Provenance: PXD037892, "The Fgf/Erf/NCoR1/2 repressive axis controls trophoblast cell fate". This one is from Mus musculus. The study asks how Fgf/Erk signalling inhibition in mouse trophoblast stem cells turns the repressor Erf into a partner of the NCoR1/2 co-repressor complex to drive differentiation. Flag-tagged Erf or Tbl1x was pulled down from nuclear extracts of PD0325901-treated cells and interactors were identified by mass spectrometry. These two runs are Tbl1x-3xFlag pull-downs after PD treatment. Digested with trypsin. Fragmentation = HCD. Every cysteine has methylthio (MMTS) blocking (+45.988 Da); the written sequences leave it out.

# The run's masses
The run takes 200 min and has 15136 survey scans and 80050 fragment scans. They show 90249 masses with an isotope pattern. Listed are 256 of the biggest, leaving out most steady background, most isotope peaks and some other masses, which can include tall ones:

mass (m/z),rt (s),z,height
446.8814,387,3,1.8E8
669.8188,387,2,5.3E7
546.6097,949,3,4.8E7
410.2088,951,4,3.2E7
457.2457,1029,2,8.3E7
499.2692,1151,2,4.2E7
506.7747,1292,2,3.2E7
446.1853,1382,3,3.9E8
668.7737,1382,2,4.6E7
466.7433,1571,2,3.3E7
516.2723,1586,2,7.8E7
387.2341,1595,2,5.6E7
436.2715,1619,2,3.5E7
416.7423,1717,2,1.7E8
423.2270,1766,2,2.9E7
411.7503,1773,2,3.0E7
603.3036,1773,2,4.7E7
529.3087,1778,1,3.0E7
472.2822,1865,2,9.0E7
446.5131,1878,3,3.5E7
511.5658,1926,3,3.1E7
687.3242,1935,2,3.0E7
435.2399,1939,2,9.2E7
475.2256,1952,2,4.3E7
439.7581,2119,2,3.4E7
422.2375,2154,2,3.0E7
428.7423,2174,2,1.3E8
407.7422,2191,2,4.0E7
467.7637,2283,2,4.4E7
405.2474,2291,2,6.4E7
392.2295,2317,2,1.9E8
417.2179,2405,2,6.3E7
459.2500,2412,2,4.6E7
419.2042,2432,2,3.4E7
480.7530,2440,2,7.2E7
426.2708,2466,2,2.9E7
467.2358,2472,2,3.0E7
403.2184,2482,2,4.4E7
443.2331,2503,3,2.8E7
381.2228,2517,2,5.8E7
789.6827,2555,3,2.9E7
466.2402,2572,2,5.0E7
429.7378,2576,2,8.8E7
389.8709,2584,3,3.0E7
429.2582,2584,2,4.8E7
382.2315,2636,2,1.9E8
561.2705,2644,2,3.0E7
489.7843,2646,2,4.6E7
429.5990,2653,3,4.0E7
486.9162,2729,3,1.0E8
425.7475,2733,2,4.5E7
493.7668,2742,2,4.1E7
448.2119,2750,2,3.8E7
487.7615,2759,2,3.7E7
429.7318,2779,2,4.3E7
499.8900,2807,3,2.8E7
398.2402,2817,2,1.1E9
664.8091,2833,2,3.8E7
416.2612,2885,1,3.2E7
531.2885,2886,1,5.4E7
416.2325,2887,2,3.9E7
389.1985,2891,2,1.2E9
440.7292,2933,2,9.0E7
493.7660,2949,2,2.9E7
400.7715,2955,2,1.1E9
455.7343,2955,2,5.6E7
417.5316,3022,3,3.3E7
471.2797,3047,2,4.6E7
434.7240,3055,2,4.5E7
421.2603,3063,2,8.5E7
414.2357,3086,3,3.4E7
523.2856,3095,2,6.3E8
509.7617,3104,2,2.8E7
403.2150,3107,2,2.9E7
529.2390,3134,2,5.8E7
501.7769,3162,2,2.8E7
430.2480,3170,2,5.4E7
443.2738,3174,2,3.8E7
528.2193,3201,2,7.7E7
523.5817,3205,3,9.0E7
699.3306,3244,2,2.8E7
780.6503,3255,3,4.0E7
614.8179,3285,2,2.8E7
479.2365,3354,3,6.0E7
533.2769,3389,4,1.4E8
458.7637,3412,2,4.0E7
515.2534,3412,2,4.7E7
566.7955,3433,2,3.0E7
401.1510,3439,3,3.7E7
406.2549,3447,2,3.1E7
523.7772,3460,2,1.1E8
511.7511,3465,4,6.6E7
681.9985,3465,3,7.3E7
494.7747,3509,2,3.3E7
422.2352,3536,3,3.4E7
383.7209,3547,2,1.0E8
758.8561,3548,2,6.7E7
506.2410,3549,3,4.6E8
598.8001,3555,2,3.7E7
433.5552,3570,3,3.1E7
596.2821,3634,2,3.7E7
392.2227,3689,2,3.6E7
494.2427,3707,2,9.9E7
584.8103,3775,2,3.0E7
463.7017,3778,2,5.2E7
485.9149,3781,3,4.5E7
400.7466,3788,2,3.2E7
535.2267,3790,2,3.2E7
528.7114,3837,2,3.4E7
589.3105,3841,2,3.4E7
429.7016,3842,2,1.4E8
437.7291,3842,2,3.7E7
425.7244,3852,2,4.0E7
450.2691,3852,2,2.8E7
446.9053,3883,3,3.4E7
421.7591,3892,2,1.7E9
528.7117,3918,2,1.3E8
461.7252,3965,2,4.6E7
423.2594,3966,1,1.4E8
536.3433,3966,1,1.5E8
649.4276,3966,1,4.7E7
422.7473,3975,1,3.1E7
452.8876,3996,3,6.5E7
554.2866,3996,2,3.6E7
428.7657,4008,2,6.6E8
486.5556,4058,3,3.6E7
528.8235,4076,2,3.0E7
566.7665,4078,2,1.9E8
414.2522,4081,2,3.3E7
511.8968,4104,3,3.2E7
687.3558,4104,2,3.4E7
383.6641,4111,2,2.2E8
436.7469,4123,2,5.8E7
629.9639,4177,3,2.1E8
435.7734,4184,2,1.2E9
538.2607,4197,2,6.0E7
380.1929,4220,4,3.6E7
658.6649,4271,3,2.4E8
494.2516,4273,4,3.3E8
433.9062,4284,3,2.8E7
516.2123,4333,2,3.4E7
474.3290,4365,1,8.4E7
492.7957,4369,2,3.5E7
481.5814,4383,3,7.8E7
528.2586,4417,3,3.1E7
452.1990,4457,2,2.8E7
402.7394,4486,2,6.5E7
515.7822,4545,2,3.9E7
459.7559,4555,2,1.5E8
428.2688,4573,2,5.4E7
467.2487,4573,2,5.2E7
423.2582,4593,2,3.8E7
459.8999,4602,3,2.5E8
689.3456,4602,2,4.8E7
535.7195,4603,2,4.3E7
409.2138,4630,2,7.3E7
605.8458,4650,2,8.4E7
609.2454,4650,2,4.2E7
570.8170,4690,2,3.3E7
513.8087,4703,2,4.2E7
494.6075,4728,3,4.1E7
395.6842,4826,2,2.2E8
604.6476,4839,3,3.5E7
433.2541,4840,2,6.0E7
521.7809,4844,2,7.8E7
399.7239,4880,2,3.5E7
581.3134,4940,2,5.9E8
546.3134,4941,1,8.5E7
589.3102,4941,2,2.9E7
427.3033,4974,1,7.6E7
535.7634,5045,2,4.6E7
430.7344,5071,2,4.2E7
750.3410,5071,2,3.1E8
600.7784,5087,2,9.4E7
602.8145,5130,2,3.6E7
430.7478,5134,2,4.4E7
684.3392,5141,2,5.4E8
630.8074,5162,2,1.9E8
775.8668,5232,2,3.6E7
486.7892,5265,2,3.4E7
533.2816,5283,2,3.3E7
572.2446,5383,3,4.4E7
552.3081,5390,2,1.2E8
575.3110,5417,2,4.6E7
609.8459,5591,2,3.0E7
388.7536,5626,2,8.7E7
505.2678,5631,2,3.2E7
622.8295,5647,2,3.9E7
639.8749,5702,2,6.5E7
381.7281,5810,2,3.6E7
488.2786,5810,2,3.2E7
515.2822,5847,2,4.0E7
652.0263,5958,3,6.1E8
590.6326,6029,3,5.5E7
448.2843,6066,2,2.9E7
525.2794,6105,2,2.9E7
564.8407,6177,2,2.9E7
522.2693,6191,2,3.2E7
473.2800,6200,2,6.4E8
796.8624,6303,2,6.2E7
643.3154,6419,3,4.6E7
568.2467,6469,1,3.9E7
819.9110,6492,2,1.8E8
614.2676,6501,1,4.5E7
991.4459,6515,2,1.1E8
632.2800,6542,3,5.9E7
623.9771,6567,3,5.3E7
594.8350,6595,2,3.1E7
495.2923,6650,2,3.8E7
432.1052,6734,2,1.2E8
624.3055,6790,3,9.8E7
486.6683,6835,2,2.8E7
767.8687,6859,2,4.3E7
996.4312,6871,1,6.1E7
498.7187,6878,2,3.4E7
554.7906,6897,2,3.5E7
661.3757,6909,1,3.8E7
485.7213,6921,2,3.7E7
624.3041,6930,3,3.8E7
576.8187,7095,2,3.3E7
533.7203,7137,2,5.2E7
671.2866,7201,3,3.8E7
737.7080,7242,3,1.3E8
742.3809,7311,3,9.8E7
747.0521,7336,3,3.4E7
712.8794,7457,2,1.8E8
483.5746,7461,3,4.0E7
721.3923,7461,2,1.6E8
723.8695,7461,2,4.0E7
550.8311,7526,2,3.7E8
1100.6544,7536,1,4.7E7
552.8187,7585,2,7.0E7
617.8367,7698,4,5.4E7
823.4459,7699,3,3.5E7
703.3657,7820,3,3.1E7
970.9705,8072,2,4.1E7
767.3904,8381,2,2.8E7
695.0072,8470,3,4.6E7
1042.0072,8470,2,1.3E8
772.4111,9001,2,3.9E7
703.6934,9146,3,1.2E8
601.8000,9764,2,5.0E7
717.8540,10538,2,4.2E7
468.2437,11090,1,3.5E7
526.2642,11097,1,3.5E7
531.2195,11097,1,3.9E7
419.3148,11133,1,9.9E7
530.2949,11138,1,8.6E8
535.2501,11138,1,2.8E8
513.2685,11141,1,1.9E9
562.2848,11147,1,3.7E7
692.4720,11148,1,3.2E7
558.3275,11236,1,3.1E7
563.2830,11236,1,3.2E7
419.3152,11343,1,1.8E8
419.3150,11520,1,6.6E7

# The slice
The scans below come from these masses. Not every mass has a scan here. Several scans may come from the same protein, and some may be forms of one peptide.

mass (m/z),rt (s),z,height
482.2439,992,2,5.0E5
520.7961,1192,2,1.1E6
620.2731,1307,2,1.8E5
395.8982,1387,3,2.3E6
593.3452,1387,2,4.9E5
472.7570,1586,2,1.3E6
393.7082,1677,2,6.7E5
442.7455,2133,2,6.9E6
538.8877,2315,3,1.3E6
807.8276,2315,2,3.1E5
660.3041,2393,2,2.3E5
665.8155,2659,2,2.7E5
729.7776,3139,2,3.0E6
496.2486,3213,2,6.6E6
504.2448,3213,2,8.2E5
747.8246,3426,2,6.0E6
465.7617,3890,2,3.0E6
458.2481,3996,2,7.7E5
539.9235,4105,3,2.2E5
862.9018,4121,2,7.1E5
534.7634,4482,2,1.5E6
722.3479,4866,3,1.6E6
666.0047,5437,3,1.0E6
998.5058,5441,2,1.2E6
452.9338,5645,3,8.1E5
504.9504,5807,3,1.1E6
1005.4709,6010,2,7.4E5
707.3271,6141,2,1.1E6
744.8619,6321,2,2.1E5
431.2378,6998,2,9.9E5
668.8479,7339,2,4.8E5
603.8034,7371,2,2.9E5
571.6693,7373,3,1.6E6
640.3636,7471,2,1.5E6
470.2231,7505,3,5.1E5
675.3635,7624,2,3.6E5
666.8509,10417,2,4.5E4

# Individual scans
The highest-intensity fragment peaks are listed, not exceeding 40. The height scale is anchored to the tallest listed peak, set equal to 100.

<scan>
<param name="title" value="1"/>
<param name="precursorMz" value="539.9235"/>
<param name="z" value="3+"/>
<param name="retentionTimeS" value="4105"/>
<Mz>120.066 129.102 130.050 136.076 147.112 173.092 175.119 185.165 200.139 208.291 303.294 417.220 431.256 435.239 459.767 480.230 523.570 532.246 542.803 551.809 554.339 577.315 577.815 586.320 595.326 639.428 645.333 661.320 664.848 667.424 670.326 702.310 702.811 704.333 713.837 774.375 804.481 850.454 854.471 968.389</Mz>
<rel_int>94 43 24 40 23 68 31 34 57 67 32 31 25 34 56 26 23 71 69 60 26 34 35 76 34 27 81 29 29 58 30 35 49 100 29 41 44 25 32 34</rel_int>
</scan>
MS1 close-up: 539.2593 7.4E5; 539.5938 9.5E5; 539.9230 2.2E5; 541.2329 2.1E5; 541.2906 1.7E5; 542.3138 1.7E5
Ion assignments: 175.119: y1, 417.220: y3, 532.246: y4, 645.333: y5, 774.375: y6, 480.230: y8²⁺
Best hit: TSGEPSVNAEIDQNR with an M+1 precursor
Match confidence: 0.90
From: Telomere-associated protein RIF1 (Rif1, Q6PR54)

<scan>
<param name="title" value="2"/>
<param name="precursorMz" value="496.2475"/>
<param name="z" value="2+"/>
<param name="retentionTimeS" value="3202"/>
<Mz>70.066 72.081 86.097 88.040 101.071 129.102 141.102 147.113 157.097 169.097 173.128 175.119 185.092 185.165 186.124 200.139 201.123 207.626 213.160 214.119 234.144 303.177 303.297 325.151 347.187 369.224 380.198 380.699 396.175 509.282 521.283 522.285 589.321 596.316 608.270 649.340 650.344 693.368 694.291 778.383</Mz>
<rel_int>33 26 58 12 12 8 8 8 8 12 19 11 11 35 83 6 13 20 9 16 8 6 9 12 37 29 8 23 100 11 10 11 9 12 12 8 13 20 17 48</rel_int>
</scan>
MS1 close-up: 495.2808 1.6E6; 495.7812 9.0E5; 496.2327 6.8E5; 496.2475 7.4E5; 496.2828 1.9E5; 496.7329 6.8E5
Ion assignments: 147.113: y1, 234.144: y2, 608.270: y5, 214.119: b2, 129.102: y1-H2O, 186.124: a2, 72.081: V immonium, 86.097: L/I immonium
Best hit: NVGINMESK
Match confidence: 0.98
From: Telomere-associated protein RIF1 (Rif1, Q6PR54)

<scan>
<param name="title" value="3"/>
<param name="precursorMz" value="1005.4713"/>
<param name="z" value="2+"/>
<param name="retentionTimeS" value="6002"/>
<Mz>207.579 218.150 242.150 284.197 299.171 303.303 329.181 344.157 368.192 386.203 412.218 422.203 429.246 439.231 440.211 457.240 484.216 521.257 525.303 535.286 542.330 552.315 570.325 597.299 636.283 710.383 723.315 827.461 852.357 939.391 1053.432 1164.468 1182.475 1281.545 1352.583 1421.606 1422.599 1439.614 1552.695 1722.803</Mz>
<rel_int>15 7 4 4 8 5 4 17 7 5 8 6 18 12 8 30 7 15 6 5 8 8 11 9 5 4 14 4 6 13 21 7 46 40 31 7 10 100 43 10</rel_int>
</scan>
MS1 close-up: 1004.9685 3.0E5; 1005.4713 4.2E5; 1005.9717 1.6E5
Ion assignments: 218.150: y2, 521.257: y5, 636.283: y6, 723.315: y7, 852.357: y8, 939.391: y9, 1053.432: y10, 1182.475: y11, 1281.545: y12, 1352.583: y13, 1439.614: y14, 1552.695: y15, 1722.803: y17, 344.157: b4, 457.240: b5, 570.325: b6, 827.461: b9, 329.181: y3-H2O, 1164.468: y11-H2O, 1421.606: y14-H2O, 1422.599: y14-NH3, 439.231: b5-H2O, 440.211: b5-NH3, 552.315: b6-H2O, 710.383: b8-H2O, 429.246: a5, 542.330: a6, 284.197: int GLI, 299.171: int QGL, 386.203: int SQGL
Best hit: ASQGLISAVENSESDSSEAK with an M+1 precursor
Match confidence: 0.99
From: Telomere-associated protein RIF1 (Rif1, Q6PR54)

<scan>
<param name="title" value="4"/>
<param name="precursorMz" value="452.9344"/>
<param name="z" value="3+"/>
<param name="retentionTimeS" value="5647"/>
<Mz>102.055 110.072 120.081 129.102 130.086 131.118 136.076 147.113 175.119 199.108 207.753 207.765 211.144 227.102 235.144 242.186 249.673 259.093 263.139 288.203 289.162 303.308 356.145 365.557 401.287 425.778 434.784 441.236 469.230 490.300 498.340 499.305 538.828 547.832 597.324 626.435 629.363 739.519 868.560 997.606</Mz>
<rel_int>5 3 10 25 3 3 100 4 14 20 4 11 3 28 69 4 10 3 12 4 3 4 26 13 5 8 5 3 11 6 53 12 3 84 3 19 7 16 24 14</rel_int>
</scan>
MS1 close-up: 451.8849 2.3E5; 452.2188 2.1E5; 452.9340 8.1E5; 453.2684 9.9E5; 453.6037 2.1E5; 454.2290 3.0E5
Ion assignments: 175.119: y1, 288.203: y2, 401.287: y3, 498.340: y4, 249.673: y4²⁺, 626.435: y5, 739.519: y6, 868.560: y7, 434.784: y7²⁺, 997.606: y8, 499.305: y8²⁺, 547.832: y9²⁺, 365.557: y9³⁺, 629.363: y10²⁺, 263.139: b2, 425.778: y7-H2O²⁺, 490.300: y8-H2O²⁺, 538.828: y9-H2O²⁺, 235.144: a2, 199.108: int PE-CO, 211.144: int PI, 227.102: int PE, 242.186: int LK, 259.093: int EE, 356.145: int PEE, 469.230: int PEEL, 597.324: int PEELK, 102.055: E immonium, 136.076: Y immonium
Best hit: VYPEELKPILR
Match confidence: 0.99
From: Telomere-associated protein RIF1 (Rif1, Q6PR54)

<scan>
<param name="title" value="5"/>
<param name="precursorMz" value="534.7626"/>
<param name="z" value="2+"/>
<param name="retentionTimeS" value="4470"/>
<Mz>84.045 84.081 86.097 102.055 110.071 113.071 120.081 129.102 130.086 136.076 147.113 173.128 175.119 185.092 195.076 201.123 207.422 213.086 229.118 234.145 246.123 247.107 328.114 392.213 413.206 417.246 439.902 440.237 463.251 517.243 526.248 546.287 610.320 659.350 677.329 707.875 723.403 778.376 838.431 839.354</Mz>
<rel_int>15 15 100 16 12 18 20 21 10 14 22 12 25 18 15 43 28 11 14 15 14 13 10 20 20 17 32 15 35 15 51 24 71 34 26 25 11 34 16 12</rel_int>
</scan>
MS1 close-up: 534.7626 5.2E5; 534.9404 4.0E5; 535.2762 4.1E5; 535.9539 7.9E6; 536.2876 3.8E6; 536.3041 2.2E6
Ion assignments: 147.113: y1, 234.145: y2, 392.213: y4, 463.251: y5, 610.320: y6, 723.403: y7, 838.431: y8, 129.102: y1-H2O, 130.086: y1-NH3, 213.086: b2-H2O, 328.114: b3-H2O, 102.055: a1, 526.248: precursor-NH3²⁺, 201.123: int DI-CO, 229.118: int DI, 84.045: E-H2O immonium, 84.081: K-NH3 immonium, 86.097: L/I immonium, 120.081: F immonium
Best hit: ETDIFASASK
Match confidence: 0.99
From: a variant or close relative of Telomere-associated protein RIF1 (Rif1, Q6PR54)

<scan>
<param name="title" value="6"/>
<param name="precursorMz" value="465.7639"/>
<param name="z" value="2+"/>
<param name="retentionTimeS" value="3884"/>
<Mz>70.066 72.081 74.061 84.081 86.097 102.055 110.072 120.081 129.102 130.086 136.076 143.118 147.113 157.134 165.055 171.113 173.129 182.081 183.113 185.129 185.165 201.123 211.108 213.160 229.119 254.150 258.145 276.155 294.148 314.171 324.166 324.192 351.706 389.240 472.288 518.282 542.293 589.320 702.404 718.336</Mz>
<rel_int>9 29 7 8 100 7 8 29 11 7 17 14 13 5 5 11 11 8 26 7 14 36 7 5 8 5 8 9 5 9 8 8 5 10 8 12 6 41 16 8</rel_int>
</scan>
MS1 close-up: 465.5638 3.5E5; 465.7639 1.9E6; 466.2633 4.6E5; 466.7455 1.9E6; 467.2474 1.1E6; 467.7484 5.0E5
Ion assignments: 147.113: y1, 276.155: y2, 389.240: y3, 518.282: y4, 589.320: y5, 702.404: y6, 351.706: y6²⁺, 229.119: b2, 129.102: y1-H2O, 130.086: y1-NH3, 258.145: y2-H2O, 211.108: b2-H2O, 324.192: b3-H2O, 102.055: a1, 201.123: a2, 157.134: int IA-CO, 185.129: int IA, 185.165: int VI-CO, 213.160: int VI, 314.171: int IAE, 72.081: V immonium, 84.081: K-NH3 immonium, 86.097: L/I immonium
Best hit: EVIAEIEK
Match confidence: 0.90
From: Telomere-associated protein RIF1 (Rif1, Q6PR54)

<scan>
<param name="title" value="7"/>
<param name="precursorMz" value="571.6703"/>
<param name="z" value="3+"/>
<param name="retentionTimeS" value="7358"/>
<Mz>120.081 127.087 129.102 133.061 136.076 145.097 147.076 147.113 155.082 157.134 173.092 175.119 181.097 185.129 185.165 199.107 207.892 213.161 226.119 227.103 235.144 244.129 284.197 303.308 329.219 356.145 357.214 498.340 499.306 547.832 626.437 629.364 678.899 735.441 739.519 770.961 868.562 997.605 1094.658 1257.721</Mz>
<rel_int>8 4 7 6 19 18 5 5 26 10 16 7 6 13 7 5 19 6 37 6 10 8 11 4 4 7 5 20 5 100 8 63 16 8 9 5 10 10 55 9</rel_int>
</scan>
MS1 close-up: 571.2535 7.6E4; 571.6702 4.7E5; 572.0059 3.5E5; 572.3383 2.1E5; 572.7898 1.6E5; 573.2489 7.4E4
Relative to scan 4, the neutral mass is about 356.21 Da heavier. Recurring here: that scan's y4, y5, y6, y7, y8, y8²⁺, y9²⁺ and y10²⁺.
Ion assignments: 175.119: y1, 498.340: y4, 626.437: y5, 739.519: y6, 868.562: y7, 997.605: y8, 499.306: y8²⁺, 1094.658: y9, 547.832: y9²⁺, 1257.721: y10, 629.364: y10²⁺, 678.899: y11²⁺, 735.441: y12²⁺, 770.961: y13²⁺, 173.092: b2, 244.129: b3, 357.214: b4, 155.082: b2-H2O, 226.119: b3-H2O, 145.097: a2, 329.219: a4, 157.134: int AL-CO, 185.129: int AL, 185.165: int LV-CO, 199.107: int PE-CO, 213.161: int LV, 227.103: int PE, 284.197: int ALV, 356.145: int PEE, 136.076: Y immonium
Best hit: ATALVYPEELKPILR
Match confidence: 0.99
From: Telomere-associated protein RIF1 (Rif1, Q6PR54)

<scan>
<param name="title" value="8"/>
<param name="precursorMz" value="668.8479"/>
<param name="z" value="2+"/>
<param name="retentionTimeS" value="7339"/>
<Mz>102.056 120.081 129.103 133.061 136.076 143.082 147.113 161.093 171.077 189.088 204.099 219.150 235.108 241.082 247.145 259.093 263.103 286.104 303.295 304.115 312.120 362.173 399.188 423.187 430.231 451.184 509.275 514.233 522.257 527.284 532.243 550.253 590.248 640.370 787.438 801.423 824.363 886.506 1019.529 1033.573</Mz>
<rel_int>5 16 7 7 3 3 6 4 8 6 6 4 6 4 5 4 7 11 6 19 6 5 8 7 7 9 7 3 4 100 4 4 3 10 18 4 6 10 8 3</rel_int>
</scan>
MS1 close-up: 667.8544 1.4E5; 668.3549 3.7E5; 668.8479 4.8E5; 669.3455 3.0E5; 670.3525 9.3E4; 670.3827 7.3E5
Ion assignments: 147.113: y1, 430.231: y4, 527.284: y5, 640.370: y6, 787.438: y7, 886.506: y8, 1033.573: y9, 189.088: b2, 304.115: b3, 451.184: b4, 550.253: b5, 129.103: y1-H2O, 509.275: y5-H2O, 171.077: b2-H2O, 286.104: b3-H2O, 532.243: b5-H2O, 161.093: a2, 423.187: a4, 522.257: a5, 219.150: int FV-CO, 235.108: int DF-CO, 247.145: int FV, 263.103: int DF, 362.173: int DFV, 102.056: E immonium, 120.081: F immonium
Best hit: STDFVFIPPEGK
Match confidence: 0.90
From: Telomere-associated protein RIF1 (Rif1, Q6PR54)

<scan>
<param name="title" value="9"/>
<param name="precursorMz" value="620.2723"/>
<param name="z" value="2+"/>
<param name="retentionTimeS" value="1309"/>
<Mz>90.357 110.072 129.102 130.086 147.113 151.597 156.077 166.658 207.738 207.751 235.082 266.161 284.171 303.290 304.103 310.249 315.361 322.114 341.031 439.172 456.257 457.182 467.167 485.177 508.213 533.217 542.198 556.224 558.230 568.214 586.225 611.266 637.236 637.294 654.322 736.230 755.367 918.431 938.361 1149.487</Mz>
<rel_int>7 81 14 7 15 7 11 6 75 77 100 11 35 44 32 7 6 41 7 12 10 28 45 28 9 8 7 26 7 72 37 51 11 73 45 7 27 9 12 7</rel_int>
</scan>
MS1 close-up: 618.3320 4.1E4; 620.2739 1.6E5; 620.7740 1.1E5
Ion assignments: no assignments
Best hit: not identified

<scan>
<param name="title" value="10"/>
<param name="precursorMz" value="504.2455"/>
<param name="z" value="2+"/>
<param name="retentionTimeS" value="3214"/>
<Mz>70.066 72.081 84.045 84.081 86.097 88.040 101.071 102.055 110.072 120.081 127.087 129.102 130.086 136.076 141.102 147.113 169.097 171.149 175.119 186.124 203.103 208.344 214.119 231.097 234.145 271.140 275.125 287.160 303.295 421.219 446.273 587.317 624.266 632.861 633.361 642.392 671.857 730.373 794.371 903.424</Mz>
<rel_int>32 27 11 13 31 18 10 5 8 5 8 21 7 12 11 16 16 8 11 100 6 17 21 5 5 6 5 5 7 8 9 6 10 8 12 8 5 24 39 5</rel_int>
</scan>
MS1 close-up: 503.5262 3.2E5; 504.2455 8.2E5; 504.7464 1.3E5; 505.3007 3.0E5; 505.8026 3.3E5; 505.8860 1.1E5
Against scan 2, this peptide measures about 16.00 Da heavier. The peaks in common include that scan's b2, y1 and y2. Moved by the same mass: scan 2's y5 to 624.266.
Ion assignments: 147.113: y1, 234.145: y2, 624.266: y5, 794.371: y7, 214.119: b2, 271.140: b3, 129.102: y1-H2O, 130.086: y1-NH3, 730.373: y7-CH4SO, 186.124: a2, 72.081: V immonium, 84.045: E-H2O immonium, 84.081: K-NH3 immonium, 86.097: L/I immonium, 102.055: E immonium
Best hit: NVGINM(+15.99)ESK
Match confidence: 0.99
From: Telomere-associated protein RIF1 (Rif1, Q6PR54)

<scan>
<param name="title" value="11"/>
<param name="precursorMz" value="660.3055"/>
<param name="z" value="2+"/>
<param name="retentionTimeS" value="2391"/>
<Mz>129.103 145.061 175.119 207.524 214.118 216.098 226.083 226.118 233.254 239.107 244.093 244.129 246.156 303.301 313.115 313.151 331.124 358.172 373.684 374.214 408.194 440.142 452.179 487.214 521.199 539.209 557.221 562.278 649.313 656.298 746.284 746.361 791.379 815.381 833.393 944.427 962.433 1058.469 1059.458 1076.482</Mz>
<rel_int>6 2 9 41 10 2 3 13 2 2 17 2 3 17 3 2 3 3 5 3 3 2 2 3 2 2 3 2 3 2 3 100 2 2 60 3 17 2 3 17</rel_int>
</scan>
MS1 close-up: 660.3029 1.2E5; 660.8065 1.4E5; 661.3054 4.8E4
Ion assignments: 175.119: y1, 246.156: y2, 374.214: y3, 562.278: y5, 649.313: y6, 746.361: y7, 373.684: y7²⁺, 833.393: y8, 962.433: y9, 1076.482: y10, 145.061: b2, 244.129: b3, 358.172: b4, 487.214: b5, 815.381: y8-H2O, 408.194: y8-H2O²⁺, 944.427: y9-H2O, 1058.469: y10-H2O, 1059.458: y10-NH3, 226.118: b3-H2O, 557.221: b6-NH3, 214.118: int VN, 216.098: int NE-CO, 226.083: int NE-H2O, 244.093: int NE, 313.115: int NES-H2O, 331.124: int NES
Best hit: GSVNESPSGMQAR
Match confidence: 0.99
From: a variant or close relative of Telomere-associated protein RIF1 (Rif1, Q6PR54)

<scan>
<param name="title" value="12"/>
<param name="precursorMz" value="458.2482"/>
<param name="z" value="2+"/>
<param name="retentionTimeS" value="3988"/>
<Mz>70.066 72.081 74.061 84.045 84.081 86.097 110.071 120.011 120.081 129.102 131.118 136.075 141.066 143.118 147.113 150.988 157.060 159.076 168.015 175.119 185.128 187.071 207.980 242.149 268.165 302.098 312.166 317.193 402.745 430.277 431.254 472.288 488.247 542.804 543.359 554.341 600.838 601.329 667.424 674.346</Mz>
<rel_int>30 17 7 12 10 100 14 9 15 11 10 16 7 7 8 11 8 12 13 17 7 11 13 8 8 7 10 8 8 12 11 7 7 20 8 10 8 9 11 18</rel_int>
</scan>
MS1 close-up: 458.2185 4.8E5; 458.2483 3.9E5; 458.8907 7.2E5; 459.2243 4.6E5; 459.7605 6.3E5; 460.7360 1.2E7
Ion assignments: no assignments
Best hit: unknown

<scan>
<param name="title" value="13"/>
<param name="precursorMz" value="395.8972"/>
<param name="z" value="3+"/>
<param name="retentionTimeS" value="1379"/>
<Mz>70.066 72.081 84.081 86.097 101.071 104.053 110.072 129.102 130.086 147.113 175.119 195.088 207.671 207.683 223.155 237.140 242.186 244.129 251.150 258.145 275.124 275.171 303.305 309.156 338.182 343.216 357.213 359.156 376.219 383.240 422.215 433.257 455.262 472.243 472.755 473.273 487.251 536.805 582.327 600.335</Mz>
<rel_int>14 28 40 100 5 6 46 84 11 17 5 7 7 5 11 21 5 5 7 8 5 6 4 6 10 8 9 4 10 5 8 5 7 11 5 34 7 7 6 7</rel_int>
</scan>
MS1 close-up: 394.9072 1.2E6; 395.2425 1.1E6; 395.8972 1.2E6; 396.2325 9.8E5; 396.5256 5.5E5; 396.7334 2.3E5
Ion assignments: 147.113: y1, 275.171: y2, 376.219: y3, 473.273: y4, 237.140: y4²⁺, 472.755: y8²⁺, 536.805: y9²⁺, 242.186: b2, 357.213: b3, 472.243: b4, 600.335: b5, 129.102: y1-H2O, 130.086: y1-NH3, 258.145: y2-NH3, 455.262: y4-H2O, 582.327: b5-H2O, 244.129: int KD, 359.156: int KDD, 487.251: int KDDK, 70.066: P immonium, 84.081: K-NH3 immonium, 86.097: L/I immonium, 101.071: Q immonium
Best hit: IKDDKLPTQK
Match confidence: 0.90
From: Telomere-associated protein RIF1 (Rif1, Q6PR54)

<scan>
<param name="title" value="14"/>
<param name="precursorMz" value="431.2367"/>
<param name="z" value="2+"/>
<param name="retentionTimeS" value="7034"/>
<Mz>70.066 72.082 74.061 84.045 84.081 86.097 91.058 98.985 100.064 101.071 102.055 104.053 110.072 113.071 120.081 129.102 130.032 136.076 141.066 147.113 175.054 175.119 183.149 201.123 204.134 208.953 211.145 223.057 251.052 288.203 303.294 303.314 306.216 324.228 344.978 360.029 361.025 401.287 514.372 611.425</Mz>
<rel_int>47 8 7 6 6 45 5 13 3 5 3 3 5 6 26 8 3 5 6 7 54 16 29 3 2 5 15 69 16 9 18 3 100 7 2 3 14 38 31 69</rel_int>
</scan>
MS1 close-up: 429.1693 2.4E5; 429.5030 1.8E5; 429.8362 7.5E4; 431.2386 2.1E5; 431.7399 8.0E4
Ion assignments: 175.119: y1, 288.203: y2, 401.287: y3, 514.372: y4, 611.425: y5, 306.216: y5²⁺, 251.052: b2, 74.061: a1, 223.057: a2, 183.149: int PL-CO, 211.145: int PL, 324.228: int PLL, 70.066: P immonium, 86.097: L/I immonium
Best hit: TCPLLLR
Match confidence: 0.99
From: Histone deacetylase complex subunit SAP18 (Sap18, O55128)

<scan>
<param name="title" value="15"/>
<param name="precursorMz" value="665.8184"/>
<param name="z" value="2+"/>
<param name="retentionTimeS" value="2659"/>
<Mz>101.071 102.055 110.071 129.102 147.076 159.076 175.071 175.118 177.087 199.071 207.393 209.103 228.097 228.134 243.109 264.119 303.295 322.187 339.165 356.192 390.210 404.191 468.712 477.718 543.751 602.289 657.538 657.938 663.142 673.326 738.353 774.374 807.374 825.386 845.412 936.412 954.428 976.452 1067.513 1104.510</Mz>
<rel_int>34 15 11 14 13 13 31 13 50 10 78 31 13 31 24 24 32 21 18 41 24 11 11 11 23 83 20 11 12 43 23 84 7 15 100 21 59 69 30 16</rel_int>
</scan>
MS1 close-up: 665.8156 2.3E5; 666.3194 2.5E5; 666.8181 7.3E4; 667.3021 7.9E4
Ion assignments: 177.087: y2, 264.119: y3, 209.103: b2, 322.187: b3, 738.353: b7, 825.386: b8, 954.428: b9, 477.718: b9²⁺, 1067.513: b10, 159.076: y2-H2O, 1104.510: y11-H2O, 807.374: b8-H2O, 404.191: b8-H2O²⁺, 936.412: b9-H2O, 468.712: b9-H2O²⁺, 101.071: Q immonium, 102.055: E immonium, 110.071: H immonium
Best hit: AHISSQNSELSSA
Match confidence: 0.99
From: Telomere-associated protein RIF1 (Rif1, Q6PR54)

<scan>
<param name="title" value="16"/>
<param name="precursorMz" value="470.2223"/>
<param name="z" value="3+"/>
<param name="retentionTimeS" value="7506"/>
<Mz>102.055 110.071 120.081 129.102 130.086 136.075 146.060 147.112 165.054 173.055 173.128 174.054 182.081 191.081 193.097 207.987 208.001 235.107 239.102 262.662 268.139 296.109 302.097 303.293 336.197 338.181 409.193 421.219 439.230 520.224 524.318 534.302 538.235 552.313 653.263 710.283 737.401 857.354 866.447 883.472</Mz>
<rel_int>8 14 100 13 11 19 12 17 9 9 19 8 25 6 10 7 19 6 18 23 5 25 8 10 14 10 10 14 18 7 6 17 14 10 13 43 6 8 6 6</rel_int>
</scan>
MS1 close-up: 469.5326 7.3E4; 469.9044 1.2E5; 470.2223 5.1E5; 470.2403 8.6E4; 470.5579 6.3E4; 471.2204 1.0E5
Ion assignments: 147.112: y1, 296.109: y2, 409.193: y3, 538.235: y4, 653.263: y5, 710.283: y6, 857.354: y7, 338.181: b3, 439.230: b4, 552.313: b5, 129.102: y1-H2O, 130.086: y1-NH3, 520.224: y4-H2O, 421.219: b4-H2O, 534.302: b5-H2O, 173.128: a2, 524.318: a5, 173.055: int GD, 302.097: int GDE, 102.055: E immonium, 110.071: H immonium, 120.081: F immonium
Best hit: SLHTLFGDELCK
Match confidence: 0.99
From: Albumin (ALB, P02769, Bos taurus), a common contaminant

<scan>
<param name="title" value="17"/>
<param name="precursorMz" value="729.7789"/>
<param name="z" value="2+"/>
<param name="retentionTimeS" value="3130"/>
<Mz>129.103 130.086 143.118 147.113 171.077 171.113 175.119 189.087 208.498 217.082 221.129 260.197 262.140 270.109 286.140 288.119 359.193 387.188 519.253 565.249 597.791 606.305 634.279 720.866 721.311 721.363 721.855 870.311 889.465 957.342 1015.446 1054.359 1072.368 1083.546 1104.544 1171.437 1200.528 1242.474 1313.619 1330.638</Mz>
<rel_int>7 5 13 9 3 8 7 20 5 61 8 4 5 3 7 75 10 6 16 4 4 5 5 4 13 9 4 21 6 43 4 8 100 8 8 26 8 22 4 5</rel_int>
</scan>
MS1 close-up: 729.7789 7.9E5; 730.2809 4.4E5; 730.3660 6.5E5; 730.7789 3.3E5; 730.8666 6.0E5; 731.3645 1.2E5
Ion assignments: 175.119: y1, 519.253: y4, 634.279: y5, 721.311: y6, 870.311: y7, 957.342: y8, 1072.368: y9, 1171.437: y10, 1242.474: y11, 217.082: b2, 288.119: b3, 387.188: b4, 1054.359: y9-H2O, 270.109: b3-H2O, 189.087: a2, 359.193: a4, 143.118: int AV-CO, 171.113: int AV, 286.140: int AVD
Best hit: SEAVDSCSDSQER
Match confidence: 0.99
From: Telomere-associated protein RIF1 (Rif1, Q6PR54)

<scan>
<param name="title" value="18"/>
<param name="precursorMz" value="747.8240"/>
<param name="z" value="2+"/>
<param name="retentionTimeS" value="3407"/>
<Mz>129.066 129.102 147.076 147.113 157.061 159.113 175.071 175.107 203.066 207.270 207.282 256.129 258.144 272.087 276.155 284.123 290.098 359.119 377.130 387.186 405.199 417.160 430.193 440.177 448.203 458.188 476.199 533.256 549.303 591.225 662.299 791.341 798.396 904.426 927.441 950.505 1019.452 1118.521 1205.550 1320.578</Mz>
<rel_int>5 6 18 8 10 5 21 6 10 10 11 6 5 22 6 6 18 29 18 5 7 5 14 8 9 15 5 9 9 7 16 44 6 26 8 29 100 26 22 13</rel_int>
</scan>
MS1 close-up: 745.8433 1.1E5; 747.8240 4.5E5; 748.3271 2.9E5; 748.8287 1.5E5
Ion assignments: 147.113: y1, 276.155: y2, 405.199: y3, 533.256: y4, 662.299: y5, 791.341: y6, 904.426: y7, 1019.452: y8, 1118.521: y9, 1205.550: y10, 1320.578: y11, 175.071: b2, 290.098: b3, 377.130: b4, 476.199: b5, 591.225: b6, 129.102: y1-H2O, 258.144: y2-H2O, 387.186: y3-H2O, 157.061: b2-H2O, 272.087: b3-H2O, 359.119: b4-H2O, 458.188: b5-H2O, 147.076: a2, 448.203: a5, 203.066: int SD, 417.160: int DSVD
Best hit: SSDSVDIEEQEEK
Match confidence: 0.99
From: Telomere-associated protein RIF1 (Rif1, Q6PR54)

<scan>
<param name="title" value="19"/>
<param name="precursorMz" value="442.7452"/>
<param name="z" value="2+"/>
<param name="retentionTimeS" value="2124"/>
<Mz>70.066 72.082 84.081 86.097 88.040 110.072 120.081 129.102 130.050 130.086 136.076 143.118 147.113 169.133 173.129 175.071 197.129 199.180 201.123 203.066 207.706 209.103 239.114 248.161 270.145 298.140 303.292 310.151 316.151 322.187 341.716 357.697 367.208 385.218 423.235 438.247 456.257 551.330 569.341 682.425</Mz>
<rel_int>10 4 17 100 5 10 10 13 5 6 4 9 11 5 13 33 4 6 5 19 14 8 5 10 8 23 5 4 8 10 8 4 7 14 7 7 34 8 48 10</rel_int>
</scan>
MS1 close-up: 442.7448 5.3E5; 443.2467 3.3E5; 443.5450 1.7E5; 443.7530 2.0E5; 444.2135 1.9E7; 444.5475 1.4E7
Ion assignments: 147.113: y1, 248.161: y2, 385.218: y3, 456.257: y4, 569.341: y5, 682.425: y6, 341.716: y6²⁺, 203.066: b2, 316.151: b3, 129.102: y1-H2O, 130.086: y1-NH3, 367.208: y3-H2O, 438.247: y4-H2O, 551.330: y5-H2O, 298.140: b3-H2O, 88.040: a1, 175.071: a2, 173.129: int SI-CO, 201.123: int SI, 209.103: int AH, 239.114: int HT, 310.151: int AHT, 322.187: int LAH, 423.235: int LAHT, 84.081: K-NH3 immonium, 86.097: L/I immonium, 110.072: H immonium
Best hit: DSILAHTK
Match confidence: 0.99
From: Telomere-associated protein RIF1 (Rif1, Q6PR54)

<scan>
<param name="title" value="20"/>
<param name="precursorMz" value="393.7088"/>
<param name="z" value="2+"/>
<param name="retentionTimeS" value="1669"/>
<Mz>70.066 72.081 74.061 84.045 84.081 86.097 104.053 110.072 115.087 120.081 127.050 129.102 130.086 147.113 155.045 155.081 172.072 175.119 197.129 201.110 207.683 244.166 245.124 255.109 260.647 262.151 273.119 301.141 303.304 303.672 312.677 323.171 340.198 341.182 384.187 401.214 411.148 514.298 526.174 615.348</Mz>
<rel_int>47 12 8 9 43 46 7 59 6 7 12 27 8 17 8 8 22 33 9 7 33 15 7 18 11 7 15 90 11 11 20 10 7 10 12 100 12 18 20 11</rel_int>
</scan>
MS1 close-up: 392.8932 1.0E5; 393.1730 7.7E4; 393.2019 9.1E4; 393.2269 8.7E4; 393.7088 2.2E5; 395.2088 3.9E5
Ion assignments: 175.119: y1, 401.214: y3, 514.298: y4, 615.348: y5, 172.072: b2, 273.119: b3, 384.187: y3-NH3, 155.045: b2-NH3, 255.109: b3-H2O, 245.124: a3, 70.066: P immonium, 74.061: T immonium, 84.045: E-H2O immonium, 86.097: L/I immonium
Best hit: GNTLPER
Match confidence: 0.90
From: Telomere-associated protein RIF1 (Rif1, Q6PR54)

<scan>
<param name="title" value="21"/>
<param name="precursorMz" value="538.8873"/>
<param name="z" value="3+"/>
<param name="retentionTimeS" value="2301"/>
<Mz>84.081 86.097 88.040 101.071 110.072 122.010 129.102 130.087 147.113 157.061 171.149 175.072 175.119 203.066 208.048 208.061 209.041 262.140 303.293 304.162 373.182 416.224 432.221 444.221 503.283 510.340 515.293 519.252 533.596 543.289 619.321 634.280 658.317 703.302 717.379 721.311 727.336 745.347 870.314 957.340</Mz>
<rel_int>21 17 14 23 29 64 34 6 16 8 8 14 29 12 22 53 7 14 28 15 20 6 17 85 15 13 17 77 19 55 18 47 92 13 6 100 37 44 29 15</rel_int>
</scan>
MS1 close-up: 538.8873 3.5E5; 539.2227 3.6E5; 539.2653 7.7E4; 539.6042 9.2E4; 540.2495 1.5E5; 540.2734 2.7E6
Against scan 17, the neutral mass is about 156.10 Da heavier. Shared peaks include that scan's y1, y4, y5, y6, y7 and y8. Shifted by that mass: that scan's b2 to 373.182 (b3 here), b3 to 444.221 (b4 here), b4 to 543.289 (b5 here).
Ion assignments: 175.119: y1, 304.162: y2, 432.221: y3, 519.252: y4, 634.280: y5, 721.311: y6, 870.314: y7, 957.340: y8, 373.182: b3, 444.221: b4, 543.289: b5, 658.317: b6, 745.347: b7, 703.302: y6-H2O, 727.336: b7-H2O, 416.224: a4, 515.293: a5, 175.072: int DS-CO, 203.066: int DS, 88.040: D immonium, 101.071: Q immonium
Best hit: RSEAVDSCSDSQER
Match confidence: 0.99
From: Telomere-associated protein RIF1 (Rif1, Q6PR54)

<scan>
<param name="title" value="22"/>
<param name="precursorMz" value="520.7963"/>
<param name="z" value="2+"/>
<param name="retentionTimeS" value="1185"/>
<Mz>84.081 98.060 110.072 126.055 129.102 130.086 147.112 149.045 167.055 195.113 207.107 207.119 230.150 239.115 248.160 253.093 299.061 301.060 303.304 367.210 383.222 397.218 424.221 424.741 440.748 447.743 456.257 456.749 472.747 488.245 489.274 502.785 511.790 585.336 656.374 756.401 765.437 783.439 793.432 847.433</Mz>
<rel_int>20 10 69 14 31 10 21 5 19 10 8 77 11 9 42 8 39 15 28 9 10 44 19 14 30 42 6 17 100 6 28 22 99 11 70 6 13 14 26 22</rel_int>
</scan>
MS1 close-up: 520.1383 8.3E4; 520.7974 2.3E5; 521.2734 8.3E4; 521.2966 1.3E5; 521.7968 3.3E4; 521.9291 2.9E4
Compared with scan 19, this peptide measures about 156.10 Da heavier. Shared peaks include scan 19's y1, y2 and y4.
Ion assignments: 147.112: y1, 248.160: y2, 456.257: y4, 585.336: b5, 656.374: b6, 793.432: b7, 397.218: b7²⁺, 447.743: b8²⁺, 129.102: y1-H2O, 130.086: y1-NH3, 230.150: y2-H2O, 367.210: y3-H2O, 765.437: a7, 511.790: precursor-H2O²⁺, 239.115: int HT, 84.081: K-NH3 immonium, 110.072: H immonium
Best hit: RDSILAHTK
Match confidence: 0.98
From: Telomere-associated protein RIF1 (Rif1, Q6PR54)

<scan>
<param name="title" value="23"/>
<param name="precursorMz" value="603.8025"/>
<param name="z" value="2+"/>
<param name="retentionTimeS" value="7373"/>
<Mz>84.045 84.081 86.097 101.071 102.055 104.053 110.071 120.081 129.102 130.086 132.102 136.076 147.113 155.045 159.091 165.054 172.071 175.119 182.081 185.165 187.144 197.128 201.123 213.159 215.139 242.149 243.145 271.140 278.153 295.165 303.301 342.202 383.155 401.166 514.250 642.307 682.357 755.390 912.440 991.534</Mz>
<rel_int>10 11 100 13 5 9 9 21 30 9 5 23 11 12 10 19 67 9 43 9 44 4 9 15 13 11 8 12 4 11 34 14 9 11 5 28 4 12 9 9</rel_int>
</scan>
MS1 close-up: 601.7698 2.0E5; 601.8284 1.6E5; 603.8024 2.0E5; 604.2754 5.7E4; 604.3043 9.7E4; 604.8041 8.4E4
Ion assignments: 182.081: y1, 295.165: y2, 172.071: b2, 271.140: b3, 912.440: b9, 155.045: b2-NH3, 243.145: a3, 197.128: int VP, 242.149: int LQ, 401.166: int PSSE, 514.250: int PSSEL, 642.307: int PSSELQ, 84.045: E-H2O immonium, 86.097: L/I immonium, 101.071: Q immonium, 102.055: E immonium, 136.076: Y immonium
Best hit: GNVPSSELQIY
Match confidence: 0.65
From: Histone deacetylase complex subunit SAP18 (Sap18, O55128), if the peptide is right

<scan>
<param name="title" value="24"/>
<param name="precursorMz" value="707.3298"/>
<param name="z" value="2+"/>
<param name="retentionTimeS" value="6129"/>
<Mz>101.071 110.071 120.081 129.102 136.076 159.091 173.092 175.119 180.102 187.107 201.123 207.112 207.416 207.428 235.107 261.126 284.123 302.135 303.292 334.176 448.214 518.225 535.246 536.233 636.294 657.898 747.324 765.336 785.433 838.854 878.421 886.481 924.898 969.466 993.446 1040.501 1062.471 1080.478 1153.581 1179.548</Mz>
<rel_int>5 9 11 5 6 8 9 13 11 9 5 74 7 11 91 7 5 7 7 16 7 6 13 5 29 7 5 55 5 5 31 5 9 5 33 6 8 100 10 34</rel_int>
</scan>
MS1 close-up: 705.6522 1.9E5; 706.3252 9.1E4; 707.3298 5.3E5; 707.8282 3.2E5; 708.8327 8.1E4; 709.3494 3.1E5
Ion assignments: 175.119: y1, 448.214: y4, 535.246: y5, 636.294: y6, 765.336: y7, 878.421: y8, 993.446: y9, 1080.478: y10, 1179.548: y11, 235.107: b2, 334.176: b3, 536.233: b5, 747.324: y7-H2O, 1062.471: y10-H2O, 518.225: b5-H2O, 207.112: a2, 187.107: int VS, 284.123: int VSD-H2O, 302.135: int VSD, 120.081: F immonium
Best hit: SFVSDIETSSGER
Match confidence: 0.99
From: a variant or close relative of Telomere-associated protein RIF1 (Rif1, Q6PR54)

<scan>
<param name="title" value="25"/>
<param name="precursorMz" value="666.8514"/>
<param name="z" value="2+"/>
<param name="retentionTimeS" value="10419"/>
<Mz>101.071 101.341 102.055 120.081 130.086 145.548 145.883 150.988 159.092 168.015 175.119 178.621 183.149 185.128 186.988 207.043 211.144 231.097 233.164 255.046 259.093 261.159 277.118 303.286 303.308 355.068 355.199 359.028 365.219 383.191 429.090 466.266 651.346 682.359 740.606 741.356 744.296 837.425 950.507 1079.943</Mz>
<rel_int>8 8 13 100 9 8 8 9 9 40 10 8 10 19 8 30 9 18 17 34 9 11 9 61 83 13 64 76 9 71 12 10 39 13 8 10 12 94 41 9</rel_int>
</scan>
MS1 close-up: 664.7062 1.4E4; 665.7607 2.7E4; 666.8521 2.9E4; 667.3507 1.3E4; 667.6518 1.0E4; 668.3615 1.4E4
Ion assignments: 365.219: y3, 466.266: y4, 651.346: y6, 837.425: y7, 950.507: y8, 383.191: b4, 682.359: b6, 130.086: y1-NH3, 355.199: a4, 101.071: Q immonium, 120.081: F immonium, 159.092: W immonium
Best hit: (-17.03)-QSALLWNATFAK
Match confidence: 0.90
From: Telomere-associated protein RIF1 (Rif1, Q6PR54)

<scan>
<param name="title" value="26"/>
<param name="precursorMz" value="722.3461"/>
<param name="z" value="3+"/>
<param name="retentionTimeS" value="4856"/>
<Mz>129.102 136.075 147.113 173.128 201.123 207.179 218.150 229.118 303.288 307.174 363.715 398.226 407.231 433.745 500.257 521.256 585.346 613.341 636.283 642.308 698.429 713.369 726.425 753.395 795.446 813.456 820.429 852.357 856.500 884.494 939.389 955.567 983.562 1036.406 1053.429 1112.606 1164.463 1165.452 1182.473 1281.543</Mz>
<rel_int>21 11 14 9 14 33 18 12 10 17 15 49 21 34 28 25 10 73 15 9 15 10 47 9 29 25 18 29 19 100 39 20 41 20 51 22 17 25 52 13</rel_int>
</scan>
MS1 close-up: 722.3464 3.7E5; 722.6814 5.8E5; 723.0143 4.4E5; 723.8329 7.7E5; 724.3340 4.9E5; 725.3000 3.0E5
Ion assignments: 147.113: y1, 218.150: y2, 521.256: y5, 636.283: y6, 852.357: y8, 939.389: y9, 1053.429: y10, 1182.473: y11, 1281.543: y12, 500.257: b5, 613.341: b6, 307.174: b6²⁺, 726.425: b7, 363.715: b7²⁺, 813.456: b8, 407.231: b8²⁺, 884.494: b9, 983.562: b10, 1112.606: b11, 129.102: y1-H2O, 201.123: y2-NH3, 1036.406: y10-NH3, 1164.463: y11-H2O, 1165.452: y11-NH3, 795.446: b8-H2O, 398.226: b8-H2O²⁺, 433.745: b9-H2O²⁺, 585.346: a6, 698.429: a7, 856.500: a9, 955.567: a10, 229.118: int VE
Best hit: RASQGLISAVENSESDSSEAK
Match confidence: 0.99
From: Telomere-associated protein RIF1 (Rif1, Q6PR54)

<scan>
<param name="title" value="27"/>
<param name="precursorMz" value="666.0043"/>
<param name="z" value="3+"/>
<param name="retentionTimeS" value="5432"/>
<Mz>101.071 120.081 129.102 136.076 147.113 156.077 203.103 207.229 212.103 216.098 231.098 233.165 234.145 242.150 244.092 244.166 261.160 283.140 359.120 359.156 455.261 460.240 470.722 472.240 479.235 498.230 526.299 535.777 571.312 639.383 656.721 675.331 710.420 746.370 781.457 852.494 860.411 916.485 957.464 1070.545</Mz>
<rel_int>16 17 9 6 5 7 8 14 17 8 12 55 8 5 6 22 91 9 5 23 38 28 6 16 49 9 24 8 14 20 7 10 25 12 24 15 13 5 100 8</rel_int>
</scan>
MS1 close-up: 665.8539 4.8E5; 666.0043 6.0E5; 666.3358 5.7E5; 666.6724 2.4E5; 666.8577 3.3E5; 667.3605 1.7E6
Ion assignments: 147.113: y1, 244.166: y2, 455.261: y4, 526.299: y5, 639.383: y6, 710.420: y7, 781.457: y8, 852.494: y9, 231.098: b2, 359.156: b3, 472.240: b4, 571.312: b5, 129.102: y1-H2O, 203.103: a2, 283.140: int APN, 359.120: int NED, 101.071: Q immonium
Best hit: TEQIVNEDSQAAALAPNPK
Match confidence: 0.99
From: Telomere-associated protein RIF1 (Rif1, Q6PR54)
Probably co-isolated: FLIPNASQPESK, 2+, precursor 665.85. Ions: 234.145: y2, 261.160: b2, 460.240: y4, 675.331: y6, 746.370: y7, 860.411: y8, 957.464: y9, 1070.545: y10

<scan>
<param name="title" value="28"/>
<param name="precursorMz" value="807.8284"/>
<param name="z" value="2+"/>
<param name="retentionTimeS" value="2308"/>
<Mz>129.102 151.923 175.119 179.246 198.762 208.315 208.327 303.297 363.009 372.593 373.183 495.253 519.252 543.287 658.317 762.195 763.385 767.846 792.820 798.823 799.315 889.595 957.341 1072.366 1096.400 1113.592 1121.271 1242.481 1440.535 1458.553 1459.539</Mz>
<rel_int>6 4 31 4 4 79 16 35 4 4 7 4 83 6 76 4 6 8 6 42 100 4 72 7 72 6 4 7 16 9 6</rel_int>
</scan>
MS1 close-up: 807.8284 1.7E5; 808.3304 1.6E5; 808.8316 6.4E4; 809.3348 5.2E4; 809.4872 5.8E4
Same neutral mass as scan 21, in a different charge state and at about the same time. The peaks in common include that scan's b3, b5, b6, y1, y4 and y8.
Ion assignments: 175.119: y1, 519.252: y4, 957.341: y8, 1072.366: y9, 1242.481: y11, 1458.553: y13, 373.183: b3, 543.287: b5, 658.317: b6, 1096.400: b10, 1440.535: b13, 798.823: precursor-H2O²⁺, 799.315: precursor-NH3²⁺
Best hit: RSEAVDSCSDSQER
Match confidence: 0.90
From: Telomere-associated protein RIF1 (Rif1, Q6PR54)

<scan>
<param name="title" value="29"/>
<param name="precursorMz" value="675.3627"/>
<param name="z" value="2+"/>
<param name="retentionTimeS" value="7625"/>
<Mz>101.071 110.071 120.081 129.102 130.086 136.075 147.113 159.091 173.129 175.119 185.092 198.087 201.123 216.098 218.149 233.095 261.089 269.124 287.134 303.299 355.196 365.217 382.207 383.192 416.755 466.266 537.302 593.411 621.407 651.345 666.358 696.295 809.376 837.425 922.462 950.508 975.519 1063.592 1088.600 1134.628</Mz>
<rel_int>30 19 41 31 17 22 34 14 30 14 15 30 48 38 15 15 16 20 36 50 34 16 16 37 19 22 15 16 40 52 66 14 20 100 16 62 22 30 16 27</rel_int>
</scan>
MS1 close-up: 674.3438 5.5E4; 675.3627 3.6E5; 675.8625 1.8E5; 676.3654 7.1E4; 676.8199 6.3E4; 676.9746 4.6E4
Compared with scan 25, this peptide measures about 17.02 Da heavier. The peaks in common include that scan's y3, y4, y6, y7 and y8.
Ion assignments: 147.113: y1, 218.149: y2, 365.217: y3, 466.266: y4, 537.302: y5, 651.345: y6, 837.425: y7, 950.508: y8, 1063.592: y9, 1134.628: y10, 216.098: b2, 287.134: b3, 129.102: y1-H2O, 130.086: y1-NH3, 201.123: y2-NH3, 198.087: b2-H2O, 269.124: b3-H2O, 382.207: b4-H2O, 383.192: b4-NH3, 101.071: a1, 666.358: precursor-H2O²⁺, 120.081: F immonium, 159.091: W immonium
Best hit: QSALLWNATFAK
Match confidence: 0.99
From: Telomere-associated protein RIF1 (Rif1, Q6PR54)

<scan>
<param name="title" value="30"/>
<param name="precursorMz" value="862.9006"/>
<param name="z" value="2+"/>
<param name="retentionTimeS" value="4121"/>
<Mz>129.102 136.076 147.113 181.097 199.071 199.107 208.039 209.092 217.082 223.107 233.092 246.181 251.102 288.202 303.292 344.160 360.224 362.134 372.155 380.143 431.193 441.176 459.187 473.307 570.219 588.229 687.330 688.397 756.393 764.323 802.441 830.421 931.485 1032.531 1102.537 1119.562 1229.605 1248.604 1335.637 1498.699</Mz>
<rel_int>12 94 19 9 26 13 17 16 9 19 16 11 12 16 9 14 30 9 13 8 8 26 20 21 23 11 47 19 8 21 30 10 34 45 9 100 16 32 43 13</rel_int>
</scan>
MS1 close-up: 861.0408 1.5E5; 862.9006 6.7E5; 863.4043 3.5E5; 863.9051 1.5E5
Ion assignments: 147.113: y1, 246.181: y2, 360.224: y3, 473.307: y4, 688.397: y6, 802.441: y7, 931.485: y8, 1032.531: y9, 1119.562: y10, 1248.604: y11, 1335.637: y12, 1498.699: y13, 129.102: y1-H2O, 1102.537: y10-NH3, 209.092: b2-H2O, 372.155: b3-H2O, 459.187: b4-H2O, 588.229: b5-H2O, 199.107: a2, 199.071: int SE-H2O, 217.082: int SE, 223.107: int YS-CO, 233.092: int YS-H2O, 251.102: int YS, 362.134: int YSE-H2O, 380.143: int YSE, 136.076: Y immonium
Best hit: EPYSESTENSQLNVK
Match confidence: 0.99
From: Telomere-associated protein RIF1 (Rif1, Q6PR54)

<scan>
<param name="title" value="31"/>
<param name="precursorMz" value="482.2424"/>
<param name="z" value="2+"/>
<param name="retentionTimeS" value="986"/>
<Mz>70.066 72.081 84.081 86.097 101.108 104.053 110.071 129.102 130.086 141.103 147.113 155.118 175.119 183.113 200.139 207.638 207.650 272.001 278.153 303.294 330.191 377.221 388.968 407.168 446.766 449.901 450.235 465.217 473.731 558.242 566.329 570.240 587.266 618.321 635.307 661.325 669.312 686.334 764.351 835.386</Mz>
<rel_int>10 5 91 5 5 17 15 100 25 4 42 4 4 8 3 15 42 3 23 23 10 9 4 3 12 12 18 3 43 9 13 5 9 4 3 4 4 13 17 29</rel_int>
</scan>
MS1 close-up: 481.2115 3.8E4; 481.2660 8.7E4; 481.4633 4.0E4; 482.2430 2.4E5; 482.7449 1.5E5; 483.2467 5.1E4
Ion assignments: 147.113: y1, 278.153: y2, 377.221: y3, 635.307: y5, 764.351: y6, 835.386: y7, 200.139: b2, 587.266: b5, 686.334: b6, 129.102: y1-H2O, 130.086: y1-NH3, 183.113: b2-NH3, 570.240: b5-NH3, 669.312: b6-NH3, 101.108: a1, 473.731: precursor-NH3²⁺, 72.081: V immonium, 84.081: K-NH3 immonium, 104.053: M immonium
Best hit: KAEEEVMK
Match confidence: 0.99
From: Telomere-associated protein RIF1 (Rif1, Q6PR54)

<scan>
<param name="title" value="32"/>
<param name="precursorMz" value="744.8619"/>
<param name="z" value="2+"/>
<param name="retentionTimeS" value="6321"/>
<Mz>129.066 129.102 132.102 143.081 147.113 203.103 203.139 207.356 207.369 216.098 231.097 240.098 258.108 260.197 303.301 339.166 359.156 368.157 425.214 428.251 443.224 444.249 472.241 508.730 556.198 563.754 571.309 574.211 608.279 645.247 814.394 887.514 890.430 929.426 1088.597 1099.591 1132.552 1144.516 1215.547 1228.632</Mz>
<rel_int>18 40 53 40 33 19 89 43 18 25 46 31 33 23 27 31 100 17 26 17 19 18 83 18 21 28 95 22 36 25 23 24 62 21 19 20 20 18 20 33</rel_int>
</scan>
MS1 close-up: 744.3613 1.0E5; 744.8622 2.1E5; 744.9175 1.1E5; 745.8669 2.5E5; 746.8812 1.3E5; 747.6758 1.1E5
Compared with scan 27, the neutral mass is about 507.28 Da lighter. The peaks in common include scan 27's b2, b3, b4 and b5. Moved by the same mass: scan 27's y6 to 132.102 (y1 here), y7 to 203.139 (y2 here).
Ion assignments: 132.102: y1, 203.139: y2, 231.097: b2, 359.156: b3, 472.241: b4, 571.309: b5, 814.394: b7, 929.426: b8, 1144.516: b10, 1215.547: b11, 203.103: a2, 444.249: a4, 143.081: int AA, 216.098: int SQ, 240.098: int EQ-H2O, 258.108: int EQ
Best hit: TEQIVNEDSQAAAL
Match confidence: 0.99
From: Telomere-associated protein RIF1 (Rif1, Q6PR54)

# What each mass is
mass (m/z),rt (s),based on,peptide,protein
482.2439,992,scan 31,KAEEEVMK,Rif1
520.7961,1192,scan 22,RDSILAHTK,Rif1
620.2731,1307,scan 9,unassigned,-
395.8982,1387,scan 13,IKDDKLPTQK,Rif1
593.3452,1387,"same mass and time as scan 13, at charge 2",IKDDKLPTQK,Rif1
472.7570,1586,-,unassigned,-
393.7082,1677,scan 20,GNTLPER,Rif1
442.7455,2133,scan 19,DSILAHTK,Rif1
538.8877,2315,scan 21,RSEAVDSCSDSQER,Rif1
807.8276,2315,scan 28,RSEAVDSCSDSQER,Rif1
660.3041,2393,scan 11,GSVNESPSGMQAR,a variant or close relative of Rif1
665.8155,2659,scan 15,AHISSQNSELSSA,Rif1
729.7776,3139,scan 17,SEAVDSCSDSQER,Rif1
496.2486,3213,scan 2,NVGINMESK,Rif1
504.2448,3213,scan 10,NVGINM(+15.99)ESK,Rif1
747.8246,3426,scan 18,SSDSVDIEEQEEK,Rif1
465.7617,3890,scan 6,EVIAEIEK,Rif1
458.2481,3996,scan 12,unassigned,-
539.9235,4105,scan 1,TSGEPSVNAEIDQNR with an M+1 precursor,Rif1
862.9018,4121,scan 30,EPYSESTENSQLNVK,Rif1
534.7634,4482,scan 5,ETDIFASASK,a variant or close relative of Rif1
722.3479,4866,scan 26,RASQGLISAVENSESDSSEAK,Rif1
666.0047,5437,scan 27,TEQIVNEDSQAAALAPNPK,Rif1
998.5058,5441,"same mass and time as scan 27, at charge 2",TEQIVNEDSQAAALAPNPK,Rif1
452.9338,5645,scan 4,VYPEELKPILR,Rif1
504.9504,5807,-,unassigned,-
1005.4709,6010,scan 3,ASQGLISAVENSESDSSEAK with an M+1 precursor,Rif1
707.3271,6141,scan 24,SFVSDIETSSGER,a variant or close relative of Rif1
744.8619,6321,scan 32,TEQIVNEDSQAAAL,Rif1
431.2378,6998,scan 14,TCPLLLR,Sap18
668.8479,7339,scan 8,STDFVFIPPEGK,Rif1
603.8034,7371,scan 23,GNVPSSELQIY (uncertain),"Sap18, if the peptide is right"
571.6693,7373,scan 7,ATALVYPEELKPILR,Rif1
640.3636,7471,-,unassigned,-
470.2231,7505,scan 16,SLHTLFGDELCK,"ALB of Bos taurus, a contaminant"
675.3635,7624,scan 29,QSALLWNATFAK,Rif1
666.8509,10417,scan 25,(-17.03)-QSALLWNATFAK,Rif1

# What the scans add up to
- Scans 1, 2, 3, 4, 5, 6, 7, 8, 10, 11, 13, 15, 17, 18, 19, 20, 21, 22, 24, 25, 26, 27, 28, 29, 30, 31 and 32: 24 peptides of Telomere-associated protein RIF1 (Rif1, Q6PR54) or of its close relatives.